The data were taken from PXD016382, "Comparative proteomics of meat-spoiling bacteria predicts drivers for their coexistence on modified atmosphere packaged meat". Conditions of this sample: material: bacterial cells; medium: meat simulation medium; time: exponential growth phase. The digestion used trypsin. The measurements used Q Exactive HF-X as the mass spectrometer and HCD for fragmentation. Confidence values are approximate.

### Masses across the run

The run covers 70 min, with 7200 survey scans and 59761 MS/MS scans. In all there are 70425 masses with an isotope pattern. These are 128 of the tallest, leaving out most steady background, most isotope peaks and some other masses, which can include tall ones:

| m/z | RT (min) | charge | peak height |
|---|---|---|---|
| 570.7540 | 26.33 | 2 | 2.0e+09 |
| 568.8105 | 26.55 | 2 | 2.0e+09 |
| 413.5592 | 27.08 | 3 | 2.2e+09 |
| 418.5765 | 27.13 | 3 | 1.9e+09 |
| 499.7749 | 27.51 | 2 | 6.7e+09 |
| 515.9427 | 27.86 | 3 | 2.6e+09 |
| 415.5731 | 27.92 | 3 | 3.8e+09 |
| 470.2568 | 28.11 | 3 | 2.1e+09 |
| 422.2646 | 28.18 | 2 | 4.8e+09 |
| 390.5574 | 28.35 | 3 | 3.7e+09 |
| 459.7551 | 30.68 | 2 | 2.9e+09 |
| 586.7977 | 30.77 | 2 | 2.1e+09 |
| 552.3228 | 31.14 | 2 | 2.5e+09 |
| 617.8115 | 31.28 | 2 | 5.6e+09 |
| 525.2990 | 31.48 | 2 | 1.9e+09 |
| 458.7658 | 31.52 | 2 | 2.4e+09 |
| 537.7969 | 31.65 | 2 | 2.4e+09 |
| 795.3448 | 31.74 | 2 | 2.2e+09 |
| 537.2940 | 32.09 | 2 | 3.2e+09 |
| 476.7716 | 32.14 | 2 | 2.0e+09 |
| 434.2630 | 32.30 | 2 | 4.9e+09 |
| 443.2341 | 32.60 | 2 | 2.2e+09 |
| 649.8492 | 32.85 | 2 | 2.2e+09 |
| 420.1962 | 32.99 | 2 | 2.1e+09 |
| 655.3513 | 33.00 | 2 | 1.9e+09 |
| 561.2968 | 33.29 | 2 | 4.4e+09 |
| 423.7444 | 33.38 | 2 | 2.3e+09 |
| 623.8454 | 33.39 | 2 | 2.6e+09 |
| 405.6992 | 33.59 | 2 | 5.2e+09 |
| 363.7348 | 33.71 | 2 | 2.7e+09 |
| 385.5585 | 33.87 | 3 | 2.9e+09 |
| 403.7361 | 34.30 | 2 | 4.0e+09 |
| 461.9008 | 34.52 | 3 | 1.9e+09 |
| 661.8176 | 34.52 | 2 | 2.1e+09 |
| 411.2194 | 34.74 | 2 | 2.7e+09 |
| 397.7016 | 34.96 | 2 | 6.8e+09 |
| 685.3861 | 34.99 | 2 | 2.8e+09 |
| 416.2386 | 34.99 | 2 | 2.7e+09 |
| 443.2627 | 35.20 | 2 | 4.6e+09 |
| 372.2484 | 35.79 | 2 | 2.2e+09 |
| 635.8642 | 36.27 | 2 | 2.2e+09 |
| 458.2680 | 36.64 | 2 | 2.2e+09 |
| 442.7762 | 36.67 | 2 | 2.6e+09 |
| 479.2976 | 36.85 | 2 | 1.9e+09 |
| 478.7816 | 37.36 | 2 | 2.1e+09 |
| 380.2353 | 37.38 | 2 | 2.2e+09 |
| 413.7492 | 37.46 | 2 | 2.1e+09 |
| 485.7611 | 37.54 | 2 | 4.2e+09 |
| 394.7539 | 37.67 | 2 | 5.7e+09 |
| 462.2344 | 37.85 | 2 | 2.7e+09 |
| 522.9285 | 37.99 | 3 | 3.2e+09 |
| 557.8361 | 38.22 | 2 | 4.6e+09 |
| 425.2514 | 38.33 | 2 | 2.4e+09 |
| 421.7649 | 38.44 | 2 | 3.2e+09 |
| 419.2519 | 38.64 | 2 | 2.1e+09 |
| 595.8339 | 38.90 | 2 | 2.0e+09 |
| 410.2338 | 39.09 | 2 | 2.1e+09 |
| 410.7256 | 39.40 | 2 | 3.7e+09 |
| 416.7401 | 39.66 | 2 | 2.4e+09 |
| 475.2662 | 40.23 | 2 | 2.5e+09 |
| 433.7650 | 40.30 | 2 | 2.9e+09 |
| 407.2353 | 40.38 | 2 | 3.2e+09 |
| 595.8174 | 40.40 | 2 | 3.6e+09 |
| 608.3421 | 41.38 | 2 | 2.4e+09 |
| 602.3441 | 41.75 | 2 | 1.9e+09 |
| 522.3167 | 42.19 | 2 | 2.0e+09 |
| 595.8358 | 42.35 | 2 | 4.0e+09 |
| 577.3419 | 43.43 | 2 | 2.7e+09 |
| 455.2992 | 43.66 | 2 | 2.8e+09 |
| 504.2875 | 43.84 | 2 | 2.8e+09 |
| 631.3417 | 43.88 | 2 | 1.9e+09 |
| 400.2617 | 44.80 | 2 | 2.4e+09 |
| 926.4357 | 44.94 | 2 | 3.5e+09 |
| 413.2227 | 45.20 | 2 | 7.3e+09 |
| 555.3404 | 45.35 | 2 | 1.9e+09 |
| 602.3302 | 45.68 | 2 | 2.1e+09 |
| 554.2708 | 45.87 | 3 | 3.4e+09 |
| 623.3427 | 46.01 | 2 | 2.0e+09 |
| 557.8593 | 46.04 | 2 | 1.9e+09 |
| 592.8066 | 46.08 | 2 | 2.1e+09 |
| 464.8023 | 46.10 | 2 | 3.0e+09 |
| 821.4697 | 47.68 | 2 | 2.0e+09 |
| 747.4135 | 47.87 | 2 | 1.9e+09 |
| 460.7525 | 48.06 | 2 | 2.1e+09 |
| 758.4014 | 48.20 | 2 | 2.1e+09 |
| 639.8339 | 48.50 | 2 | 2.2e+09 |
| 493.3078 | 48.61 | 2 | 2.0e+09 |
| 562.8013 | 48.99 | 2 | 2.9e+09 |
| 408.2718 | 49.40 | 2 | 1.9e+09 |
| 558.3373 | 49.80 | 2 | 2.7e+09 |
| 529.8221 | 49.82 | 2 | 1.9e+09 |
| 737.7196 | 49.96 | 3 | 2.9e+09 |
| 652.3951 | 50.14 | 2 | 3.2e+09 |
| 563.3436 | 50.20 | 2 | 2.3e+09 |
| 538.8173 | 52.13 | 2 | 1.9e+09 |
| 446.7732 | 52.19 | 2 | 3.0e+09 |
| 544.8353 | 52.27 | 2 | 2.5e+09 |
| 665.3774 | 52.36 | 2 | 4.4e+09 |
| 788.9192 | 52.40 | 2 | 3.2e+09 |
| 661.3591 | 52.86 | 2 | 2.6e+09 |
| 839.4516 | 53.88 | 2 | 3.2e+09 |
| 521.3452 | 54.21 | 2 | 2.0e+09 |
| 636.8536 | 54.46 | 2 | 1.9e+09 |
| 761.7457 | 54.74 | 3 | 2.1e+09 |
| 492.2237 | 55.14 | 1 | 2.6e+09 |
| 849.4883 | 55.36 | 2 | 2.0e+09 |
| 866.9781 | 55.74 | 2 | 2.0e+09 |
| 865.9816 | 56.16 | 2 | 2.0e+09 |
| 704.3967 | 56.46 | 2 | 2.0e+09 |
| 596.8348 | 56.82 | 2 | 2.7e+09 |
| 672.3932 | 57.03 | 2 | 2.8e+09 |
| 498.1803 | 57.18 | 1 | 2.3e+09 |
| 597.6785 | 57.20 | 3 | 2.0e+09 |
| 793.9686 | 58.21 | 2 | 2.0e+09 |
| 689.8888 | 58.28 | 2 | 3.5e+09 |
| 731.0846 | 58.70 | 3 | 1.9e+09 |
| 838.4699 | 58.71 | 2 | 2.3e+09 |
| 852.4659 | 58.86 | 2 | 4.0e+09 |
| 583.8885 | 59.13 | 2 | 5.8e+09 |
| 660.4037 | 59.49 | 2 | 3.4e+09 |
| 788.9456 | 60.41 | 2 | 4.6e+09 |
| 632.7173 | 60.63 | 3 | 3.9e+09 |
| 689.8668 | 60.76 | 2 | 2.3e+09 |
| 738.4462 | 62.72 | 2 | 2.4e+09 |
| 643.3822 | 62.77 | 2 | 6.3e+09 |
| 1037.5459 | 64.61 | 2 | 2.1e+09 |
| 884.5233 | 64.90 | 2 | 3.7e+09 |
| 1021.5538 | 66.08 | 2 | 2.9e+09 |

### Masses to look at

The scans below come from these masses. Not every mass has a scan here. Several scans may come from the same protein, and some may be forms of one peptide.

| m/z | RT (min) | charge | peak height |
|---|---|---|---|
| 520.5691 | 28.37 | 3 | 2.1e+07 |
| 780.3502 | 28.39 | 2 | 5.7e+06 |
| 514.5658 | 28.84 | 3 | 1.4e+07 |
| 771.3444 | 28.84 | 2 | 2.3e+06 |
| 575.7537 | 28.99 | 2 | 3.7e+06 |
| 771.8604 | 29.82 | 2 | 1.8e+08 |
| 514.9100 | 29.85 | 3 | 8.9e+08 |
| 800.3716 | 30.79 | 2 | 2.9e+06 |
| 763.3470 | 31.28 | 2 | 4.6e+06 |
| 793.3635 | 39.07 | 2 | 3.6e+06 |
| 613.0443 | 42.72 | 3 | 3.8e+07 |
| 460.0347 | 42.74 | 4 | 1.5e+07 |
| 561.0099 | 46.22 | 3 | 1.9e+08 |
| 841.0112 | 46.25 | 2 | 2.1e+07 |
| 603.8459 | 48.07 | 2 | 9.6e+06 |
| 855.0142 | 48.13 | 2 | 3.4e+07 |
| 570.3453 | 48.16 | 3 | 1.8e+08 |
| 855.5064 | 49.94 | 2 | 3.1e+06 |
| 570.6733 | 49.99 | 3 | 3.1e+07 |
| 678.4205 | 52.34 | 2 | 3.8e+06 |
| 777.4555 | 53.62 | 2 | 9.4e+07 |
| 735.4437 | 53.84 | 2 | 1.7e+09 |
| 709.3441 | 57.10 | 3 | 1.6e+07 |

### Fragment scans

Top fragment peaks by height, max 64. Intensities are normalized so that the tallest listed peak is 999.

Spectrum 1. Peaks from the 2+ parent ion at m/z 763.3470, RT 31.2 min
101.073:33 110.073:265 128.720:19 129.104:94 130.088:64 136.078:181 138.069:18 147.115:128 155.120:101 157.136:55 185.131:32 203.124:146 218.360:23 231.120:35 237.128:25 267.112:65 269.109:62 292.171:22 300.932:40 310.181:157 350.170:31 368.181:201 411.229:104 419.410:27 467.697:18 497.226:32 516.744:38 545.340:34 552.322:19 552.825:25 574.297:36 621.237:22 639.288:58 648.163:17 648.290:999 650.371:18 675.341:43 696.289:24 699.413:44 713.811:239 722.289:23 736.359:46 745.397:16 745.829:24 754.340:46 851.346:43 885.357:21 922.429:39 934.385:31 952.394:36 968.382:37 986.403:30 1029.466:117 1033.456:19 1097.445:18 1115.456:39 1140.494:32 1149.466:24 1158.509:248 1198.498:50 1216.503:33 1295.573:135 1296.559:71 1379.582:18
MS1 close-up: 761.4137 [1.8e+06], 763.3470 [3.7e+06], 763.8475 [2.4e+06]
Candidates, best first: {"VMHEN[Ammonia-loss]GAETYTYK": "70%"}
From: Dihydrolipoyl dehydrogenase (lpdA, A0A1D2LH46), if the peptide is right
Matched peaks: H immonium 110.073 | y1-H2O 129.104 | y1-NH3 130.088 | Y immonium 136.078 | y1 147.115 | a2 203.124 | b2 231.120 | int HE 267.112 | int MH 269.109 | y2-H2O 292.171 | y2 310.181 | b3-H2O 350.170 | b3 368.181 | y3 411.229 | b9-H2O(2+) 467.697 | b4 497.226 | y4 574.297 | y11-H2O(2+) 639.288 | y11(2+) 648.290 | y5 675.341 | y12(2+) 713.811 | p-H2O(2+) 754.340 | b8 851.346 | b9-H2O 934.385 | b9 952.394 | y9 1029.466 | b10-H2O 1097.445 | b10 1115.456 | y10-H2O 1140.494 | y10 1158.509 | b11-H2O 1198.498 | b11 1216.503 | y11 1295.573 | b12 1379.582

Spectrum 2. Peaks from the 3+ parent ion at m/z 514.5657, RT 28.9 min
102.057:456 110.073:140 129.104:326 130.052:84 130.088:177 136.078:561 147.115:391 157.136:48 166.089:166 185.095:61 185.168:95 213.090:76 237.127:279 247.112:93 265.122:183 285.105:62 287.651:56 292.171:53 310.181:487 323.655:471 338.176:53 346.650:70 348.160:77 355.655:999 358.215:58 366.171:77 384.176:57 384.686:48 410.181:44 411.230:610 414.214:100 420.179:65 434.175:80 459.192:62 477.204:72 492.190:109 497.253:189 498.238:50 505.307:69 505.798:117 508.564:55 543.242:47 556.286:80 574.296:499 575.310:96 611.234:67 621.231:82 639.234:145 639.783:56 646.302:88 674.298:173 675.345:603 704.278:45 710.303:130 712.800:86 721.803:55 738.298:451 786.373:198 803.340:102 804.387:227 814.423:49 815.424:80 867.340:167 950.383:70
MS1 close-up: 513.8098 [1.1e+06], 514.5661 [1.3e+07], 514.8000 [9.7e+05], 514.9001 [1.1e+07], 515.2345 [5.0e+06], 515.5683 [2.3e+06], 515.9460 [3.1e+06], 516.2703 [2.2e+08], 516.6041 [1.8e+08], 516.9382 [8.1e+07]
Candidates, best first: {"VM[Oxidation]HEN[Ammonia-loss]GAETYTYK": "70%"}
From: Dihydrolipoyl dehydrogenase (lpdA, A0A1D2LH46), if the peptide is right
Matched peaks: E immonium 102.057 | H immonium 110.073 | y1-H2O 129.104 | y1-NH3 130.088 | Y immonium 136.078 | y1 147.115 | int TY-CO 237.127 | b2 247.112 | int TY 265.122 | int M[Oxidation]H 285.105 | y4(2+) 287.651 | y2-H2O 292.171 | y2 310.181 | y5(2+) 338.176 | int TYT-H2O 348.160 | int TYT 366.171 | b3 384.176 | y3 411.230 | b8(2+) 434.175 | p-H2O(3+) 508.564 | y4-H2O 556.286 | y4 574.296 | y11-NH3(2+) 639.783 | b7-CH4SO 674.298 | y5 675.345 | a7 710.303 | y12-H2O(2+) 712.800 | y12(2+) 721.803 | b7 738.298 | y6-H2O 786.373 | b8-CH4SO 803.340 | y6 804.387 | b8 867.340 | b9-H2O 950.383

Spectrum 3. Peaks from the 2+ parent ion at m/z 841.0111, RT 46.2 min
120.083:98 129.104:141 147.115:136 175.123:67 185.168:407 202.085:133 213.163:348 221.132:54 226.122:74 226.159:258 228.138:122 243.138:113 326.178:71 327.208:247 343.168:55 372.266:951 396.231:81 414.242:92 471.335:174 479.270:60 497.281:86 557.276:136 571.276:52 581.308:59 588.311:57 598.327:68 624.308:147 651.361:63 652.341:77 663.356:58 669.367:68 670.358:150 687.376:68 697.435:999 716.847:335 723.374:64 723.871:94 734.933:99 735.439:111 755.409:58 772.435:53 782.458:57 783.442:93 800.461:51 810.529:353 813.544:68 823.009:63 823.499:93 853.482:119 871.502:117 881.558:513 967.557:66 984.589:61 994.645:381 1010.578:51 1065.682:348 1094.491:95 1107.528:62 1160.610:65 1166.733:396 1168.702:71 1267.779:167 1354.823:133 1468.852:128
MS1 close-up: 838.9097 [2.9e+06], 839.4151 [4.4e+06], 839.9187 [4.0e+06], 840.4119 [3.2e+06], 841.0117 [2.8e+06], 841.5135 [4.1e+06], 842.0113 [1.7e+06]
Candidates, best first: {"VLNSTTALALPEVPKK": "99%"}
From: Dihydrolipoyl dehydrogenase (lpdA, A0A1D2LH46)
Matched peaks: y1-H2O 129.104 | y1 147.115 | a2 185.168 | int NS 202.085 | b2 213.163 | int PK 226.159 | int LN 228.138 | int PEV 326.178 | b3 327.208 | y3 372.266 | b4-H2O 396.231 | b4 414.242 | y4 471.335 | b5-H2O 497.281 | b6-H2O 598.327 | b7-H2O 669.367 | b7 687.376 | y6 697.435 | y14(2+) 734.933 | y14(2+)+i 735.439 | b8-H2O 782.458 | b8-NH3 783.442 | b8 800.461 | b9-H2O 853.482 | b9 871.502 | y8 881.558 | b10-NH3 967.557 | b10 984.589 | y9 994.645 | y10 1065.682 | y11 1166.733 | y12 1267.779 | y13 1354.823 | y14 1468.852

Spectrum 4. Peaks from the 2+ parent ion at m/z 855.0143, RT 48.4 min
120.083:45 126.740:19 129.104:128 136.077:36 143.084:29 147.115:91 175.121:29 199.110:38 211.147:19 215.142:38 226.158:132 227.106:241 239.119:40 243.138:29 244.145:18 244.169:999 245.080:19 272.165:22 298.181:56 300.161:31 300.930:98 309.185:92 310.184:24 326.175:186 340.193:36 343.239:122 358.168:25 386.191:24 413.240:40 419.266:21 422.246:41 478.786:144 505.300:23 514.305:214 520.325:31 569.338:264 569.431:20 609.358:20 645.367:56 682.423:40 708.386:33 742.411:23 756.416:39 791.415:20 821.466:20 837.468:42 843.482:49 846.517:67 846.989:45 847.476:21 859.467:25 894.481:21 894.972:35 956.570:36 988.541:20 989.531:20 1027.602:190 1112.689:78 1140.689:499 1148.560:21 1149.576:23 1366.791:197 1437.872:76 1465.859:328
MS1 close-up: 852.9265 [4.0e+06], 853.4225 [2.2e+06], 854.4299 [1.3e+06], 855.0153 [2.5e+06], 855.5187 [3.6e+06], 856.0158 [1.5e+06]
Candidates, best first: {"RVLNSTTALALPEVPK": "90%"}
From: Dihydrolipoyl dehydrogenase (lpdA, A0A1D2LH46)
Matched peaks: y1-H2O 129.104 | y1 147.115 | int PE-CO 199.110 | int LP 211.147 | y2-H2O 226.158 | int PE 227.106 | y2 244.169 | int PEV 326.175 | int LPE 340.193 | y3 343.239 | b8-H2O(2+) 413.240 | b8(2+) 422.246 | b9(2+) 478.786 | b10-H2O(2+) 505.300 | b10(2+) 514.305 | y5 569.338 | y6 682.423 | b8 843.482 | b9 956.570 | b10 1027.602 | a11 1112.689 | b11 1140.689 | b13 1366.791 | a14 1437.872 | b14 1465.859

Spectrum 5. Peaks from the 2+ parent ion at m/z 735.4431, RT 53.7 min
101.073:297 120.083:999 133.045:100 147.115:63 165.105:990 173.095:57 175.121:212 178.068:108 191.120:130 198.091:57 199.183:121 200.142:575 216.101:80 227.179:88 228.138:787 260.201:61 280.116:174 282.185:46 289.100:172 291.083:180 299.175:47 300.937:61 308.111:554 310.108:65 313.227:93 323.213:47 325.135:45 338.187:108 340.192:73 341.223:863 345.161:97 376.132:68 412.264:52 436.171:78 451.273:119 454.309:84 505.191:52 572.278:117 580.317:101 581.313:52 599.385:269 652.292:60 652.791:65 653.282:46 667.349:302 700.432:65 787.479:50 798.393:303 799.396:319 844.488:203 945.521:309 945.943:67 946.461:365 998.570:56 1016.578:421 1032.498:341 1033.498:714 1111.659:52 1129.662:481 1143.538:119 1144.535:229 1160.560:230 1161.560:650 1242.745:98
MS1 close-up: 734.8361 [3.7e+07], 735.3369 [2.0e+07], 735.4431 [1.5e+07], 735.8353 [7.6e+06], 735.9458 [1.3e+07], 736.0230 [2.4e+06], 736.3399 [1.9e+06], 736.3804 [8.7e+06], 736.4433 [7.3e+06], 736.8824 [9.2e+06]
Candidates, best first: {"NLIIATGSTPIEIK": "99%"}
From: Dihydrolipoyl dehydrogenase (lpdA, A0A1D2LH46)
Matched peaks: y1 147.115 | a2 200.142 | b2 228.138 | y2 260.201 | a3 313.227 | b3-H2O 323.213 | int PIE 340.192 | b3 341.223 | b4 454.309 | y5 599.385 | y6 700.432 | y8 844.488 | y10-H2O 998.570 | y10 1016.578 | y11-H2O 1111.659 | y11 1129.662 | y12 1242.745
Probably mixed in: FC[Carbamidomethyl]QSFMSELYR (2+), giving y1 175.121 | b2 308.111 | y2 338.187 | b3 436.171 | y3 451.273 | y4 580.317 | y5 667.349 | y6 798.393 | y8 1032.498 | y9 1160.560

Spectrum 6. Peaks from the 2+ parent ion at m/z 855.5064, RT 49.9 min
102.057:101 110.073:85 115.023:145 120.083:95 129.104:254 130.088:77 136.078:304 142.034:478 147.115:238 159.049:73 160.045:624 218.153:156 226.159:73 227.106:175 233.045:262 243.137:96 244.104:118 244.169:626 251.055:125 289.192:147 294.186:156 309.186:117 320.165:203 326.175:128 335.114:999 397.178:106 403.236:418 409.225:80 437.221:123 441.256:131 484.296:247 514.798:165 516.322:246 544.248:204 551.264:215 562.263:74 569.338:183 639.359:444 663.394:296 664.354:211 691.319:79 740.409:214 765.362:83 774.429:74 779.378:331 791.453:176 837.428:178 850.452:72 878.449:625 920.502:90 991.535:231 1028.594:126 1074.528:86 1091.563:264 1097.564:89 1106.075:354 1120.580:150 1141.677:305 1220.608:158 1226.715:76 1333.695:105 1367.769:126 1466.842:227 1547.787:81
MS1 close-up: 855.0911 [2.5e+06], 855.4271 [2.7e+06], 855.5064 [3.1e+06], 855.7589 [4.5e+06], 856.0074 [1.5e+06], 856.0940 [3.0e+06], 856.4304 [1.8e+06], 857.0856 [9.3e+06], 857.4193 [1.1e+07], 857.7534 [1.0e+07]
Compared with scan 4, this peptide measures about 0.98 Da heavier. Recurring here: scan 4's y1, y2 and y5. Moved by the same mass, divided by the ion's charge: scan 4's b10 to 1028.594, b10(2+) to 514.798, b11 to 1141.677, b13 to 1367.769, b14 to 1466.842.
Candidates, best first: {"RVLN[Deamidated]STTALALPEVPK": "85%"}
From: Dihydrolipoyl dehydrogenase (lpdA, A0A1D2LH46)
Matched peaks: E immonium 102.057 | y1-H2O 129.104 | y1-NH3 130.088 | y1 147.115 | y2-H2O 226.159 | y2 244.169 | b4 484.296 | b10(2+) 514.798 | y5 569.338 | b10 1028.594 | b11 1141.677 | y12 1226.715 | b13 1367.769 | b14 1466.842

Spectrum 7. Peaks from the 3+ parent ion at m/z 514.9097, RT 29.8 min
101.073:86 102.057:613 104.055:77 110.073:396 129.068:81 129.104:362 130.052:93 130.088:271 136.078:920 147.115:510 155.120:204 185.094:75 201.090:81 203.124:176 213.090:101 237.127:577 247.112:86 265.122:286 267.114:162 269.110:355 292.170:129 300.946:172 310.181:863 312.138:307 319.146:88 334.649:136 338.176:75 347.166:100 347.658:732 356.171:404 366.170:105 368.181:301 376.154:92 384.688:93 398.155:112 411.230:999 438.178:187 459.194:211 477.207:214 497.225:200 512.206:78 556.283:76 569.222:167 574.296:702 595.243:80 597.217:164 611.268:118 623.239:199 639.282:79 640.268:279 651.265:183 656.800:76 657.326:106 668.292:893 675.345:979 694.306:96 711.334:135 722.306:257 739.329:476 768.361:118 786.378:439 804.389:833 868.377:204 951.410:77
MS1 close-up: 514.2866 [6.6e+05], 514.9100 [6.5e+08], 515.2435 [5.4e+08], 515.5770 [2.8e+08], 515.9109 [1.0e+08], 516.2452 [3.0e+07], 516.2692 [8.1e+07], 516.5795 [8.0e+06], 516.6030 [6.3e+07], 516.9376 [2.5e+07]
Candidates, best first: {"VMHENGAETYTYK": "99%"}
From: Dihydrolipoyl dehydrogenase (lpdA, A0A1D2LH46)
Matched peaks: int GA-CO 101.073 | E immonium 102.057 | M immonium 104.055 | H immonium 110.073 | int GA 129.068 | y1-H2O 129.104 | y1-NH3 130.088 | Y immonium 136.078 | y1 147.115 | int AE 201.090 | a2 203.124 | int TY-CO 237.127 | int TY-H2O 247.112 | int TY 265.122 | int HE 267.114 | int MH 269.110 | y2-H2O 292.170 | y2 310.181 | b6(2+) 334.649 | y5(2+) 338.176 | int TYT 366.170 | b3 368.181 | int MHE 398.155 | y3 411.230 | int HENG 438.178 | b4 497.225 | y4-H2O 556.283 | y4 574.296 | b5 611.268 | b6-NH3 651.265 | y11(2+) 656.800 | b6 668.292 | y5 675.345 | a7 711.334 | b7-NH3 722.306 | b7 739.329 | y6-H2O 786.378 | y6 804.389 | b8 868.377 | b9-H2O 951.410

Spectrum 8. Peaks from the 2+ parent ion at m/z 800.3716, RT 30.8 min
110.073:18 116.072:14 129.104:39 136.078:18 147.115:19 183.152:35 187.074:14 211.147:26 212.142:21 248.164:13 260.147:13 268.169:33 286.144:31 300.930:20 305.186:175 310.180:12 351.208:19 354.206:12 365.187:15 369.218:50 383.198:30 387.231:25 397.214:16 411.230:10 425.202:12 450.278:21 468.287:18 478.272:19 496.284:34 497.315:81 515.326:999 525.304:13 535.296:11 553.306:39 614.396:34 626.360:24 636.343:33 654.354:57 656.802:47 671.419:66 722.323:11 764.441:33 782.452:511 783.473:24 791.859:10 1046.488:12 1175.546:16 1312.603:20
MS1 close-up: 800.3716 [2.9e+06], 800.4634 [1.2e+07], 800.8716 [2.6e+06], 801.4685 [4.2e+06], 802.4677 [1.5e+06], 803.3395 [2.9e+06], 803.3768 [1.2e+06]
Candidates, best first: {"[Carbamidomethyl]-VMHENGAETYTYK": "35%"}
From: Dihydrolipoyl dehydrogenase (lpdA, A0A1D2LH46), if the peptide is right
Matched peaks: H immonium 110.073 | a1 129.104 | Y immonium 136.078 | y1 147.115 | a2 260.147 | y2 310.180 | y3 411.230 | b3 425.202 | y11(2+) 656.802 | y12(2+) 722.323 | p-NH3(2+) 791.859 | y9 1046.488 | y10 1175.546 | y11 1312.603

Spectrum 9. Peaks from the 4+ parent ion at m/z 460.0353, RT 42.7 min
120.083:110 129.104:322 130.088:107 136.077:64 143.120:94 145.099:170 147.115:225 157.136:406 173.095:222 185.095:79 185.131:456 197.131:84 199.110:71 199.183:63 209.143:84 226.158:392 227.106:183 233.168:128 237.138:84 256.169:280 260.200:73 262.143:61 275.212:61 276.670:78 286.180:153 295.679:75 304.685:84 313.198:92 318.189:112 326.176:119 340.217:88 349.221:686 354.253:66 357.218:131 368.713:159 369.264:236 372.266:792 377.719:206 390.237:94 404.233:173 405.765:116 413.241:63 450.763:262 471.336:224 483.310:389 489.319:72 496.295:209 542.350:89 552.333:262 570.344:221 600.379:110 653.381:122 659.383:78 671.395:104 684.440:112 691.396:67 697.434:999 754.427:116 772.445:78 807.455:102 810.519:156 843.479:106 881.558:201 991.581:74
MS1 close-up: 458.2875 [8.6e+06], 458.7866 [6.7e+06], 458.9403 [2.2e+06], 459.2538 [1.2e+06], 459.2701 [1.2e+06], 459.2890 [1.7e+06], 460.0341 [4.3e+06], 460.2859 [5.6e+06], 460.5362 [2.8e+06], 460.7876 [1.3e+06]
Compared with scan 4, the neutral mass is about 128.10 Da heavier. Recurring here: that scan's b8 and y1. Shifted by that mass: that scan's y2 to 372.266 (y3 here), y3 to 471.336 (y4 here), y5 to 697.434 (y6 here), y6 to 810.519 (y7 here).
Candidates, best first: {"RVLNSTTALALPEVPKK": "99%"}
From: Dihydrolipoyl dehydrogenase (lpdA, A0A1D2LH46)
Matched peaks: b2-NH3(2+) 120.083 | y1-H2O 129.104 | y1-NH3 130.088 | int TA-CO 145.099 | y1 147.115 | int AL-CO 157.136 | int TA 173.095 | int AL 185.131 | int VP 197.131 | int PE-CO 199.110 | int PK 226.158 | int PE 227.106 | int ALA 256.169 | y2 275.212 | b5-H2O(2+) 276.670 | int TAL 286.180 | int PEV 326.176 | y6-H2O(2+) 340.217 | y6(2+) 349.221 | y3-H2O 354.253 | int TALA 357.218 | b3 369.264 | y3 372.266 | b7-H2O(2+) 377.719 | y7(2+) 405.765 | b8-H2O(2+) 413.241 | y4 471.336 | b4 483.310 | a5 542.350 | b5-H2O 552.333 | b5 570.344 | y5 600.379 | b6-H2O 653.381 | b6 671.395 | y6 697.434 | b7-H2O 754.427 | b7 772.445 | y7 810.519 | b8 843.479 | y8 881.558

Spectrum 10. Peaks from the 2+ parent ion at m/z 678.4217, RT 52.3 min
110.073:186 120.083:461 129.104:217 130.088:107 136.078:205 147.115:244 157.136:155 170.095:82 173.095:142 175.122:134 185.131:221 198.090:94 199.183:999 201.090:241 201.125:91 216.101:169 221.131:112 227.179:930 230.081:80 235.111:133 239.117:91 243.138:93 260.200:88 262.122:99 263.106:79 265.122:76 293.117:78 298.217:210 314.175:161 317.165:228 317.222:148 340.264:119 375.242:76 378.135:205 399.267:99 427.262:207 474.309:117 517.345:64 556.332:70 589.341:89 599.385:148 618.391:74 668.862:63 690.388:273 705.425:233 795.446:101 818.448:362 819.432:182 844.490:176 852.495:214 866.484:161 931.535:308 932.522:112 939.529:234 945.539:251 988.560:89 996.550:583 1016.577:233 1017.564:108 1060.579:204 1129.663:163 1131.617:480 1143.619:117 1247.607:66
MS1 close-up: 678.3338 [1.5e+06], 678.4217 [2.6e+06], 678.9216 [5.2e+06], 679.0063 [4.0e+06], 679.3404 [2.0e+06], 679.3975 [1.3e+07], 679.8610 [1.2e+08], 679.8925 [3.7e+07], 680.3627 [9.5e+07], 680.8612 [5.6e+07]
Compared with scan 5, this peptide measures about 114.04 Da lighter. Shared peaks include scan 5's y1, y2, y5, y8, y10 and y11. Shifted by that mass: scan 5's b3 to 227.179 (b2 here), b4 to 340.264 (b3 here).
Candidates, best first: {"LIIATGSTPIEIK": "99%"}
From: Dihydrolipoyl dehydrogenase (lpdA, A0A1D2LH46)
Matched peaks: y1-H2O 129.104 | y1-NH3 130.088 | y1 147.115 | a2 199.183 | b2 227.179 | y2 260.200 | int IIA 298.217 | b3 340.264 | int IIAT 399.267 | y11-H2O(2+) 556.332 | y5 599.385 | y8 844.490 | y9 945.539 | y10 1016.577 | y11 1129.663

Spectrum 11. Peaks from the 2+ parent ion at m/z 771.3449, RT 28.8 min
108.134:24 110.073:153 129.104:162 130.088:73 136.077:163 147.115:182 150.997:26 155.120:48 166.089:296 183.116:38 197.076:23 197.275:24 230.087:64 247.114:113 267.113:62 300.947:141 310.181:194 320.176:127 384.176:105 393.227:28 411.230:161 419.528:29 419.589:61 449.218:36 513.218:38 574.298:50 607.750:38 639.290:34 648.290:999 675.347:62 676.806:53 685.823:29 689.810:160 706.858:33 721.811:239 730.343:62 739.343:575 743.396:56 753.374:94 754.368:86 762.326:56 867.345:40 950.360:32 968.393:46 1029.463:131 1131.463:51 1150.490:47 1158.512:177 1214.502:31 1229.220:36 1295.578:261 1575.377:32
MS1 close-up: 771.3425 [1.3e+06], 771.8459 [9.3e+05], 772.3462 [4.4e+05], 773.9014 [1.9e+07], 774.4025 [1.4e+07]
Compared with scan 7, this peptide measures about 1.03 Da lighter. Shared peaks include scan 7's y1, y2, y3, y4 and y5. Shifted by that mass: that scan's b8 to 867.345.
Candidates, best first: {"VM[Oxidation]HEN[Ammonia-loss]GAETYTYK": "70%"}
From: Dihydrolipoyl dehydrogenase (lpdA, A0A1D2LH46), if the peptide is right
Matched peaks: H immonium 110.073 | y1-H2O 129.104 | y1-NH3 130.088 | Y immonium 136.077 | y1 147.115 | b2-CH4SO 183.116 | b2 247.114 | int HE 267.113 | y2 310.181 | b3-CH4SO 320.176 | b3 384.176 | y3 411.230 | b4-CH4SO 449.218 | b4 513.218 | y4 574.298 | b11-H2O(2+) 607.750 | y11-H2O(2+) 639.290 | y11(2+) 648.290 | y5 675.347 | y12-CH4SO(2+) 689.810 | y12(2+) 721.811 | p-CH4SO(2+) 739.343 | b8 867.345 | b9 968.393 | y9 1029.463 | b10 1131.463 | y10 1158.512 | b11-H2O 1214.502 | y11 1295.578

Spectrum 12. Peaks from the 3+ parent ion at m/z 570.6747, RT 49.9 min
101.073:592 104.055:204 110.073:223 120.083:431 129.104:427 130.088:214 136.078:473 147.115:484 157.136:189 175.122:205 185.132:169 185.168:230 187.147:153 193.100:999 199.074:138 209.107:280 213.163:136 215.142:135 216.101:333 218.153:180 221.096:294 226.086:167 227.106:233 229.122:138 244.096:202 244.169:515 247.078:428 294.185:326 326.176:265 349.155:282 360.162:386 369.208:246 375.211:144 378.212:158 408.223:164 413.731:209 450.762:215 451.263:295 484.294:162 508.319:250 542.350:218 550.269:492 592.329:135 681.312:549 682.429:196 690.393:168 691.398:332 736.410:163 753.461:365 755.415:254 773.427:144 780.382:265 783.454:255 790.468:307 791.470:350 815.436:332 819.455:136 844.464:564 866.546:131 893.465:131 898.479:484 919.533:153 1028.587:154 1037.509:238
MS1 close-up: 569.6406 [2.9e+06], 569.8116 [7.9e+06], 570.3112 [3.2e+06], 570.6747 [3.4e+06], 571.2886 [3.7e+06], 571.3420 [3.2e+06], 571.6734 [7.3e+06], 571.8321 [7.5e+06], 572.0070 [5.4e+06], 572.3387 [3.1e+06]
The same neutral mass as scan 6, at another charge and at about the same time. Shared peaks include scan 6's b4, b10, y1 and y2.
Candidates, best first: {"RVLN[Deamidated]STTALALPEVPK": "95%"}
From: Dihydrolipoyl dehydrogenase (lpdA, A0A1D2LH46)
Matched peaks: b2-NH3(2+) 120.083 | y1-H2O 129.104 | y1-NH3 130.088 | y1 147.115 | y2 244.169 | int PEV 326.176 | b7-H2O(2+) 378.212 | b8-H2O(2+) 413.731 | b4 484.294 | y6 682.429 | y7 753.461 | b7-H2O 755.415 | b7 773.427 | b8 844.464 | y8 866.546 | b10 1028.587

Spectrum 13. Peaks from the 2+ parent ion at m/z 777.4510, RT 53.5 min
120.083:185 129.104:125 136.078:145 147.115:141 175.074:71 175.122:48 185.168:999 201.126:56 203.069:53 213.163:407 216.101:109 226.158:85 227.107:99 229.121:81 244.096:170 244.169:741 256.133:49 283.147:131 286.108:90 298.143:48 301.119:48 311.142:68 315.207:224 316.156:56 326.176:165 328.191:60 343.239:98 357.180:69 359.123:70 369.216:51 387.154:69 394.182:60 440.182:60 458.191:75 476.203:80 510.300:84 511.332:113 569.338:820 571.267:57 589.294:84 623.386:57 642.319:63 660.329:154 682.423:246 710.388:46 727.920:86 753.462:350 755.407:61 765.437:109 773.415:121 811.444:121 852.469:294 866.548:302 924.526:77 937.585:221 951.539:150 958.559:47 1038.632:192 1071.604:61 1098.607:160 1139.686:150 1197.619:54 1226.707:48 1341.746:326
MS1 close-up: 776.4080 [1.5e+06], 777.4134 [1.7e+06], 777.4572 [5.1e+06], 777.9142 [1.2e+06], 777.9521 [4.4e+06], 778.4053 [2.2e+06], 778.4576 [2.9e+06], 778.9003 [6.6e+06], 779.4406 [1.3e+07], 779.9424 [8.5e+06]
Compared with scan 6, this peptide measures about 156.11 Da lighter. The peaks in common include scan 6's y1, y2, y5 and y12. Shifted by that mass: that scan's b4 to 328.191 (b3 here).
Candidates, best first: {"VLN[Deamidated]STTALALPEVPK": "99%"}
From: Dihydrolipoyl dehydrogenase (lpdA, A0A1D2LH46)
Matched peaks: y1-H2O 129.104 | y1 147.115 | int N[Deamidated]S-CO 175.074 | a2 185.168 | int LN[Deamidated]-CO 201.126 | int N[Deamidated]S 203.069 | b2 213.163 | y2-H2O 226.158 | int PE 227.107 | int LN[Deamidated] 229.121 | y2 244.169 | int LN[Deamidated]S-H2O 298.143 | int LN[Deamidated]S 316.156 | int PEV 326.176 | b3 328.191 | y3 343.239 | y5 569.338 | y6 682.423 | y14(2+) 727.920 | y7 753.462 | y8 866.548 | y9 937.585 | y10 1038.632 | y11 1139.686 | y12 1226.707 | y13 1341.746

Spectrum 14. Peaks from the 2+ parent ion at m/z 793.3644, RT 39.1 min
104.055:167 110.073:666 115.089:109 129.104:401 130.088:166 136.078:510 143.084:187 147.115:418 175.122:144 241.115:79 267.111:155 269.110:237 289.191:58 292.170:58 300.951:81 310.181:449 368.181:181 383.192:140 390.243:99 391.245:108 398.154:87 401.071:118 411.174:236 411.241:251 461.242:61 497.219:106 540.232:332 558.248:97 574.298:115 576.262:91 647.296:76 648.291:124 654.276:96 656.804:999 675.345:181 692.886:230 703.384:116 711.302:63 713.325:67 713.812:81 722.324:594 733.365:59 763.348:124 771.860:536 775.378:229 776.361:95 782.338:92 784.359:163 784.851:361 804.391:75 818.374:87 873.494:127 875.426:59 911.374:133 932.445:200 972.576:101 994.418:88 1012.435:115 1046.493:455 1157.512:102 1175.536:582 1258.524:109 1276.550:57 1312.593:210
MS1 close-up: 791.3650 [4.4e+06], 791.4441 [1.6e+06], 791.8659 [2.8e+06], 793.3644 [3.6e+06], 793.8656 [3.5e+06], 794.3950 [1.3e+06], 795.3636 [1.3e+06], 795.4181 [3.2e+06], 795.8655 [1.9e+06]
Compared with scan 7, this peptide measures about 43.01 Da heavier. The peaks in common include scan 7's y1, y2, y4, y5, y6 and y11(2+). Moved by the same mass: scan 7's b4 to 540.232, b5 to 654.276, b6 to 711.302, b7 to 782.338, b8 to 911.374.
Candidates, best first: {"[Carbamyl]-VMHENGAETYTYK": "85%"}
From: Dihydrolipoyl dehydrogenase (lpdA, A0A1D2LH46)
Matched peaks: M immonium 104.055 | H immonium 110.073 | a1 115.089 | y1-H2O 129.104 | y1-NH3 130.088 | Y immonium 136.078 | b1 143.084 | y1 147.115 | int MH-CO 241.115 | int HE 267.111 | int MH 269.110 | y2-H2O 292.170 | y2 310.181 | a3 383.192 | int MHE 398.154 | b4 540.232 | y4 574.298 | y11-NH3(2+) 648.291 | b5 654.276 | y11(2+) 656.804 | y5 675.345 | b6 711.302 | y12-H2O(2+) 713.325 | y12-NH3(2+) 713.812 | y12(2+) 722.324 | b7 782.338 | p-H2O(2+) 784.359 | p-NH3(2+) 784.851 | y6 804.391 | y7 875.426 | b8 911.374 | y8 932.445 | b9-H2O 994.418 | b9 1012.435 | y9 1046.493 | y10 1175.536 | b11-H2O 1258.524 | b11 1276.550 | y11 1312.593

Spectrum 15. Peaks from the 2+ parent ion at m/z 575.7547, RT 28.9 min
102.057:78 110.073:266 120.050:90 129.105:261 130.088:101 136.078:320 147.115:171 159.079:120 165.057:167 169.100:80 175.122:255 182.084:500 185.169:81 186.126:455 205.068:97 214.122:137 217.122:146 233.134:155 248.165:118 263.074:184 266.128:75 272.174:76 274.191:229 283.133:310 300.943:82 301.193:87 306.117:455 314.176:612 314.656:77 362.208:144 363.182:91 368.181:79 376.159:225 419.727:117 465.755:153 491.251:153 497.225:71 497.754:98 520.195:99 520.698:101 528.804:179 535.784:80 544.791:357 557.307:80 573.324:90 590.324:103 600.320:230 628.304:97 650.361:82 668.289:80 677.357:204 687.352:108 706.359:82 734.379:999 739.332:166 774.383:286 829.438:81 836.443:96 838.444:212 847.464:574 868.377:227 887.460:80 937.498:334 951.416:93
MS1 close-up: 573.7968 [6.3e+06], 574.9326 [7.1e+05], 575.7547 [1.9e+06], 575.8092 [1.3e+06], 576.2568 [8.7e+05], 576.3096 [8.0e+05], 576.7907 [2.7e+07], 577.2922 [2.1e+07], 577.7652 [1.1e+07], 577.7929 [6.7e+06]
Compared with scan 7, this peptide measures about 392.21 Da lighter. Recurring here: that scan's b3, b4, b6, b7 and b8. Shifted by that mass: scan 7's y4 to 182.084 (y1 here), y5 to 283.133 (y2 here).
Candidates, best first: {"VMHENGAETY": "99%"}
From: Dihydrolipoyl dehydrogenase (lpdA, A0A1D2LH46)
Matched peaks: E immonium 102.057 | H immonium 110.073 | Y immonium 136.078 | y1 182.084 | y2 283.133 | b3 368.181 | b4 497.225 | b6 668.289 | b7 739.332 | b8 868.377 | b9-H2O 951.416

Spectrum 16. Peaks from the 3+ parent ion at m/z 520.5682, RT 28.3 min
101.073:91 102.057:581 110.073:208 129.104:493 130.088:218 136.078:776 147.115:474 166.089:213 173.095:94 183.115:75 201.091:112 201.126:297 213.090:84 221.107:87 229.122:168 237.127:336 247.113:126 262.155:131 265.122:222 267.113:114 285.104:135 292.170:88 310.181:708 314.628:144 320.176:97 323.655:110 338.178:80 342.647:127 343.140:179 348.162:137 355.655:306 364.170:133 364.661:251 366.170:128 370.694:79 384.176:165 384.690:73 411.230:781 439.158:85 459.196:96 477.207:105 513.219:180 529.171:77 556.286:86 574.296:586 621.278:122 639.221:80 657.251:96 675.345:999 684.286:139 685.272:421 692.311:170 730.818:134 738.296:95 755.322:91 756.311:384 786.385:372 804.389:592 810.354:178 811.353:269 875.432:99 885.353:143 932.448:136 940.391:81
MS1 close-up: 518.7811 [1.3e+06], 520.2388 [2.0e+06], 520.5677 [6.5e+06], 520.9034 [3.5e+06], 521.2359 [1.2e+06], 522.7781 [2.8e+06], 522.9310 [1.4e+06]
Against scan 7, this peptide measures about 16.98 Da heavier. Shared peaks include that scan's y1, y2, y3, y4, y5, y5(2+) and y6. Moved by the same mass, divided by the ion's charge: scan 7's b6 to 685.272, b6(2+) to 343.140, b7 to 756.311, b8 to 885.353.
Candidates, best first: {"VM[Oxidation]HEN[Deamidated]GAETYTYK": "95%"}
From: Dihydrolipoyl dehydrogenase (lpdA, A0A1D2LH46)
Matched peaks: E immonium 102.057 | H immonium 110.073 | y1-H2O 129.104 | y1-NH3 130.088 | Y immonium 136.078 | y1 147.115 | int AE-CO 173.095 | b2-CH4SO 183.115 | int AE 201.091 | int TY-CO 237.127 | b2 247.113 | int TY 265.122 | int HE 267.113 | int M[Oxidation]H 285.104 | y2-H2O 292.170 | y2 310.181 | b5(2+) 314.628 | b3-CH4SO 320.176 | y5(2+) 338.178 | b6(2+) 343.140 | int TYT-H2O 348.162 | int TYT 366.170 | b3 384.176 | y3 411.230 | b4 513.219 | y4-H2O 556.286 | y4 574.296 | y5 675.345 | b6 685.272 | b7-CH4SO 692.311 | y12(2+) 730.818 | b7-H2O 738.296 | b7 756.311 | y6-H2O 786.385 | y6 804.389 | y7 875.432 | b8 885.353 | y8 932.448

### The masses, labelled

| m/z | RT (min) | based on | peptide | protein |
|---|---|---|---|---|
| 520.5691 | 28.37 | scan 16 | VM[Oxidation]HEN[Deamidated]GAETYTYK | lpdA |
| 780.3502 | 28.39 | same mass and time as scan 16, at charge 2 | VM[Oxidation]HEN[Deamidated]GAETYTYK | lpdA |
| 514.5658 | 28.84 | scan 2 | VM[Oxidation]HEN[Ammonia-loss]GAETYTYK (uncertain) | lpdA, if the peptide is right |
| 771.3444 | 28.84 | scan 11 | VM[Oxidation]HEN[Ammonia-loss]GAETYTYK (uncertain) | lpdA, if the peptide is right |
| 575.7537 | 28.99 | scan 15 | VMHENGAETY | lpdA |
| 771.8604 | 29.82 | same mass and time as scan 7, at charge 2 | VMHENGAETYTYK | lpdA |
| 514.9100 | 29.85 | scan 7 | VMHENGAETYTYK | lpdA |
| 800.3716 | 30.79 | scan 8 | [Carbamidomethyl]-VMHENGAETYTYK (only a guess) | lpdA, if the peptide is right |
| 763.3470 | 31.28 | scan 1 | VMHEN[Ammonia-loss]GAETYTYK (uncertain) | lpdA, if the peptide is right |
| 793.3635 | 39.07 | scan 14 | [Carbamyl]-VMHENGAETYTYK | lpdA |
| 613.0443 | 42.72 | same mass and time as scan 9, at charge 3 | RVLNSTTALALPEVPKK | lpdA |
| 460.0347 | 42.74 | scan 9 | RVLNSTTALALPEVPKK | lpdA |
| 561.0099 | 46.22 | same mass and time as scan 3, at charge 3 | VLNSTTALALPEVPKK | lpdA |
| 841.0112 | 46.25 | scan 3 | VLNSTTALALPEVPKK | lpdA |
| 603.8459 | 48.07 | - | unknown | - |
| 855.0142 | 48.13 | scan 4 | RVLNSTTALALPEVPK | lpdA |
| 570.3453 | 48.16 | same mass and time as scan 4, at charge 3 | RVLNSTTALALPEVPK | lpdA |
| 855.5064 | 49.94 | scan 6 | RVLN[Deamidated]STTALALPEVPK | lpdA |
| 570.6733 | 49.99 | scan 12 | RVLN[Deamidated]STTALALPEVPK | lpdA |
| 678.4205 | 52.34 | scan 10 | LIIATGSTPIEIK | lpdA |
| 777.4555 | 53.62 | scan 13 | VLN[Deamidated]STTALALPEVPK | lpdA |
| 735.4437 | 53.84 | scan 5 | NLIIATGSTPIEIK | lpdA |
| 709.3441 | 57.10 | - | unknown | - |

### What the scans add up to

- Scans 3, 4, 5, 6, 7, 9, 10, 12, 13, 14, 15 and 16: 8 peptides of Dihydrolipoyl dehydrogenase (lpdA, A0A1D2LH46). These scans cover residues 129-155 and 162-178 of its 467 residues. Scans 1, 2, 8 and 11 may belong here too.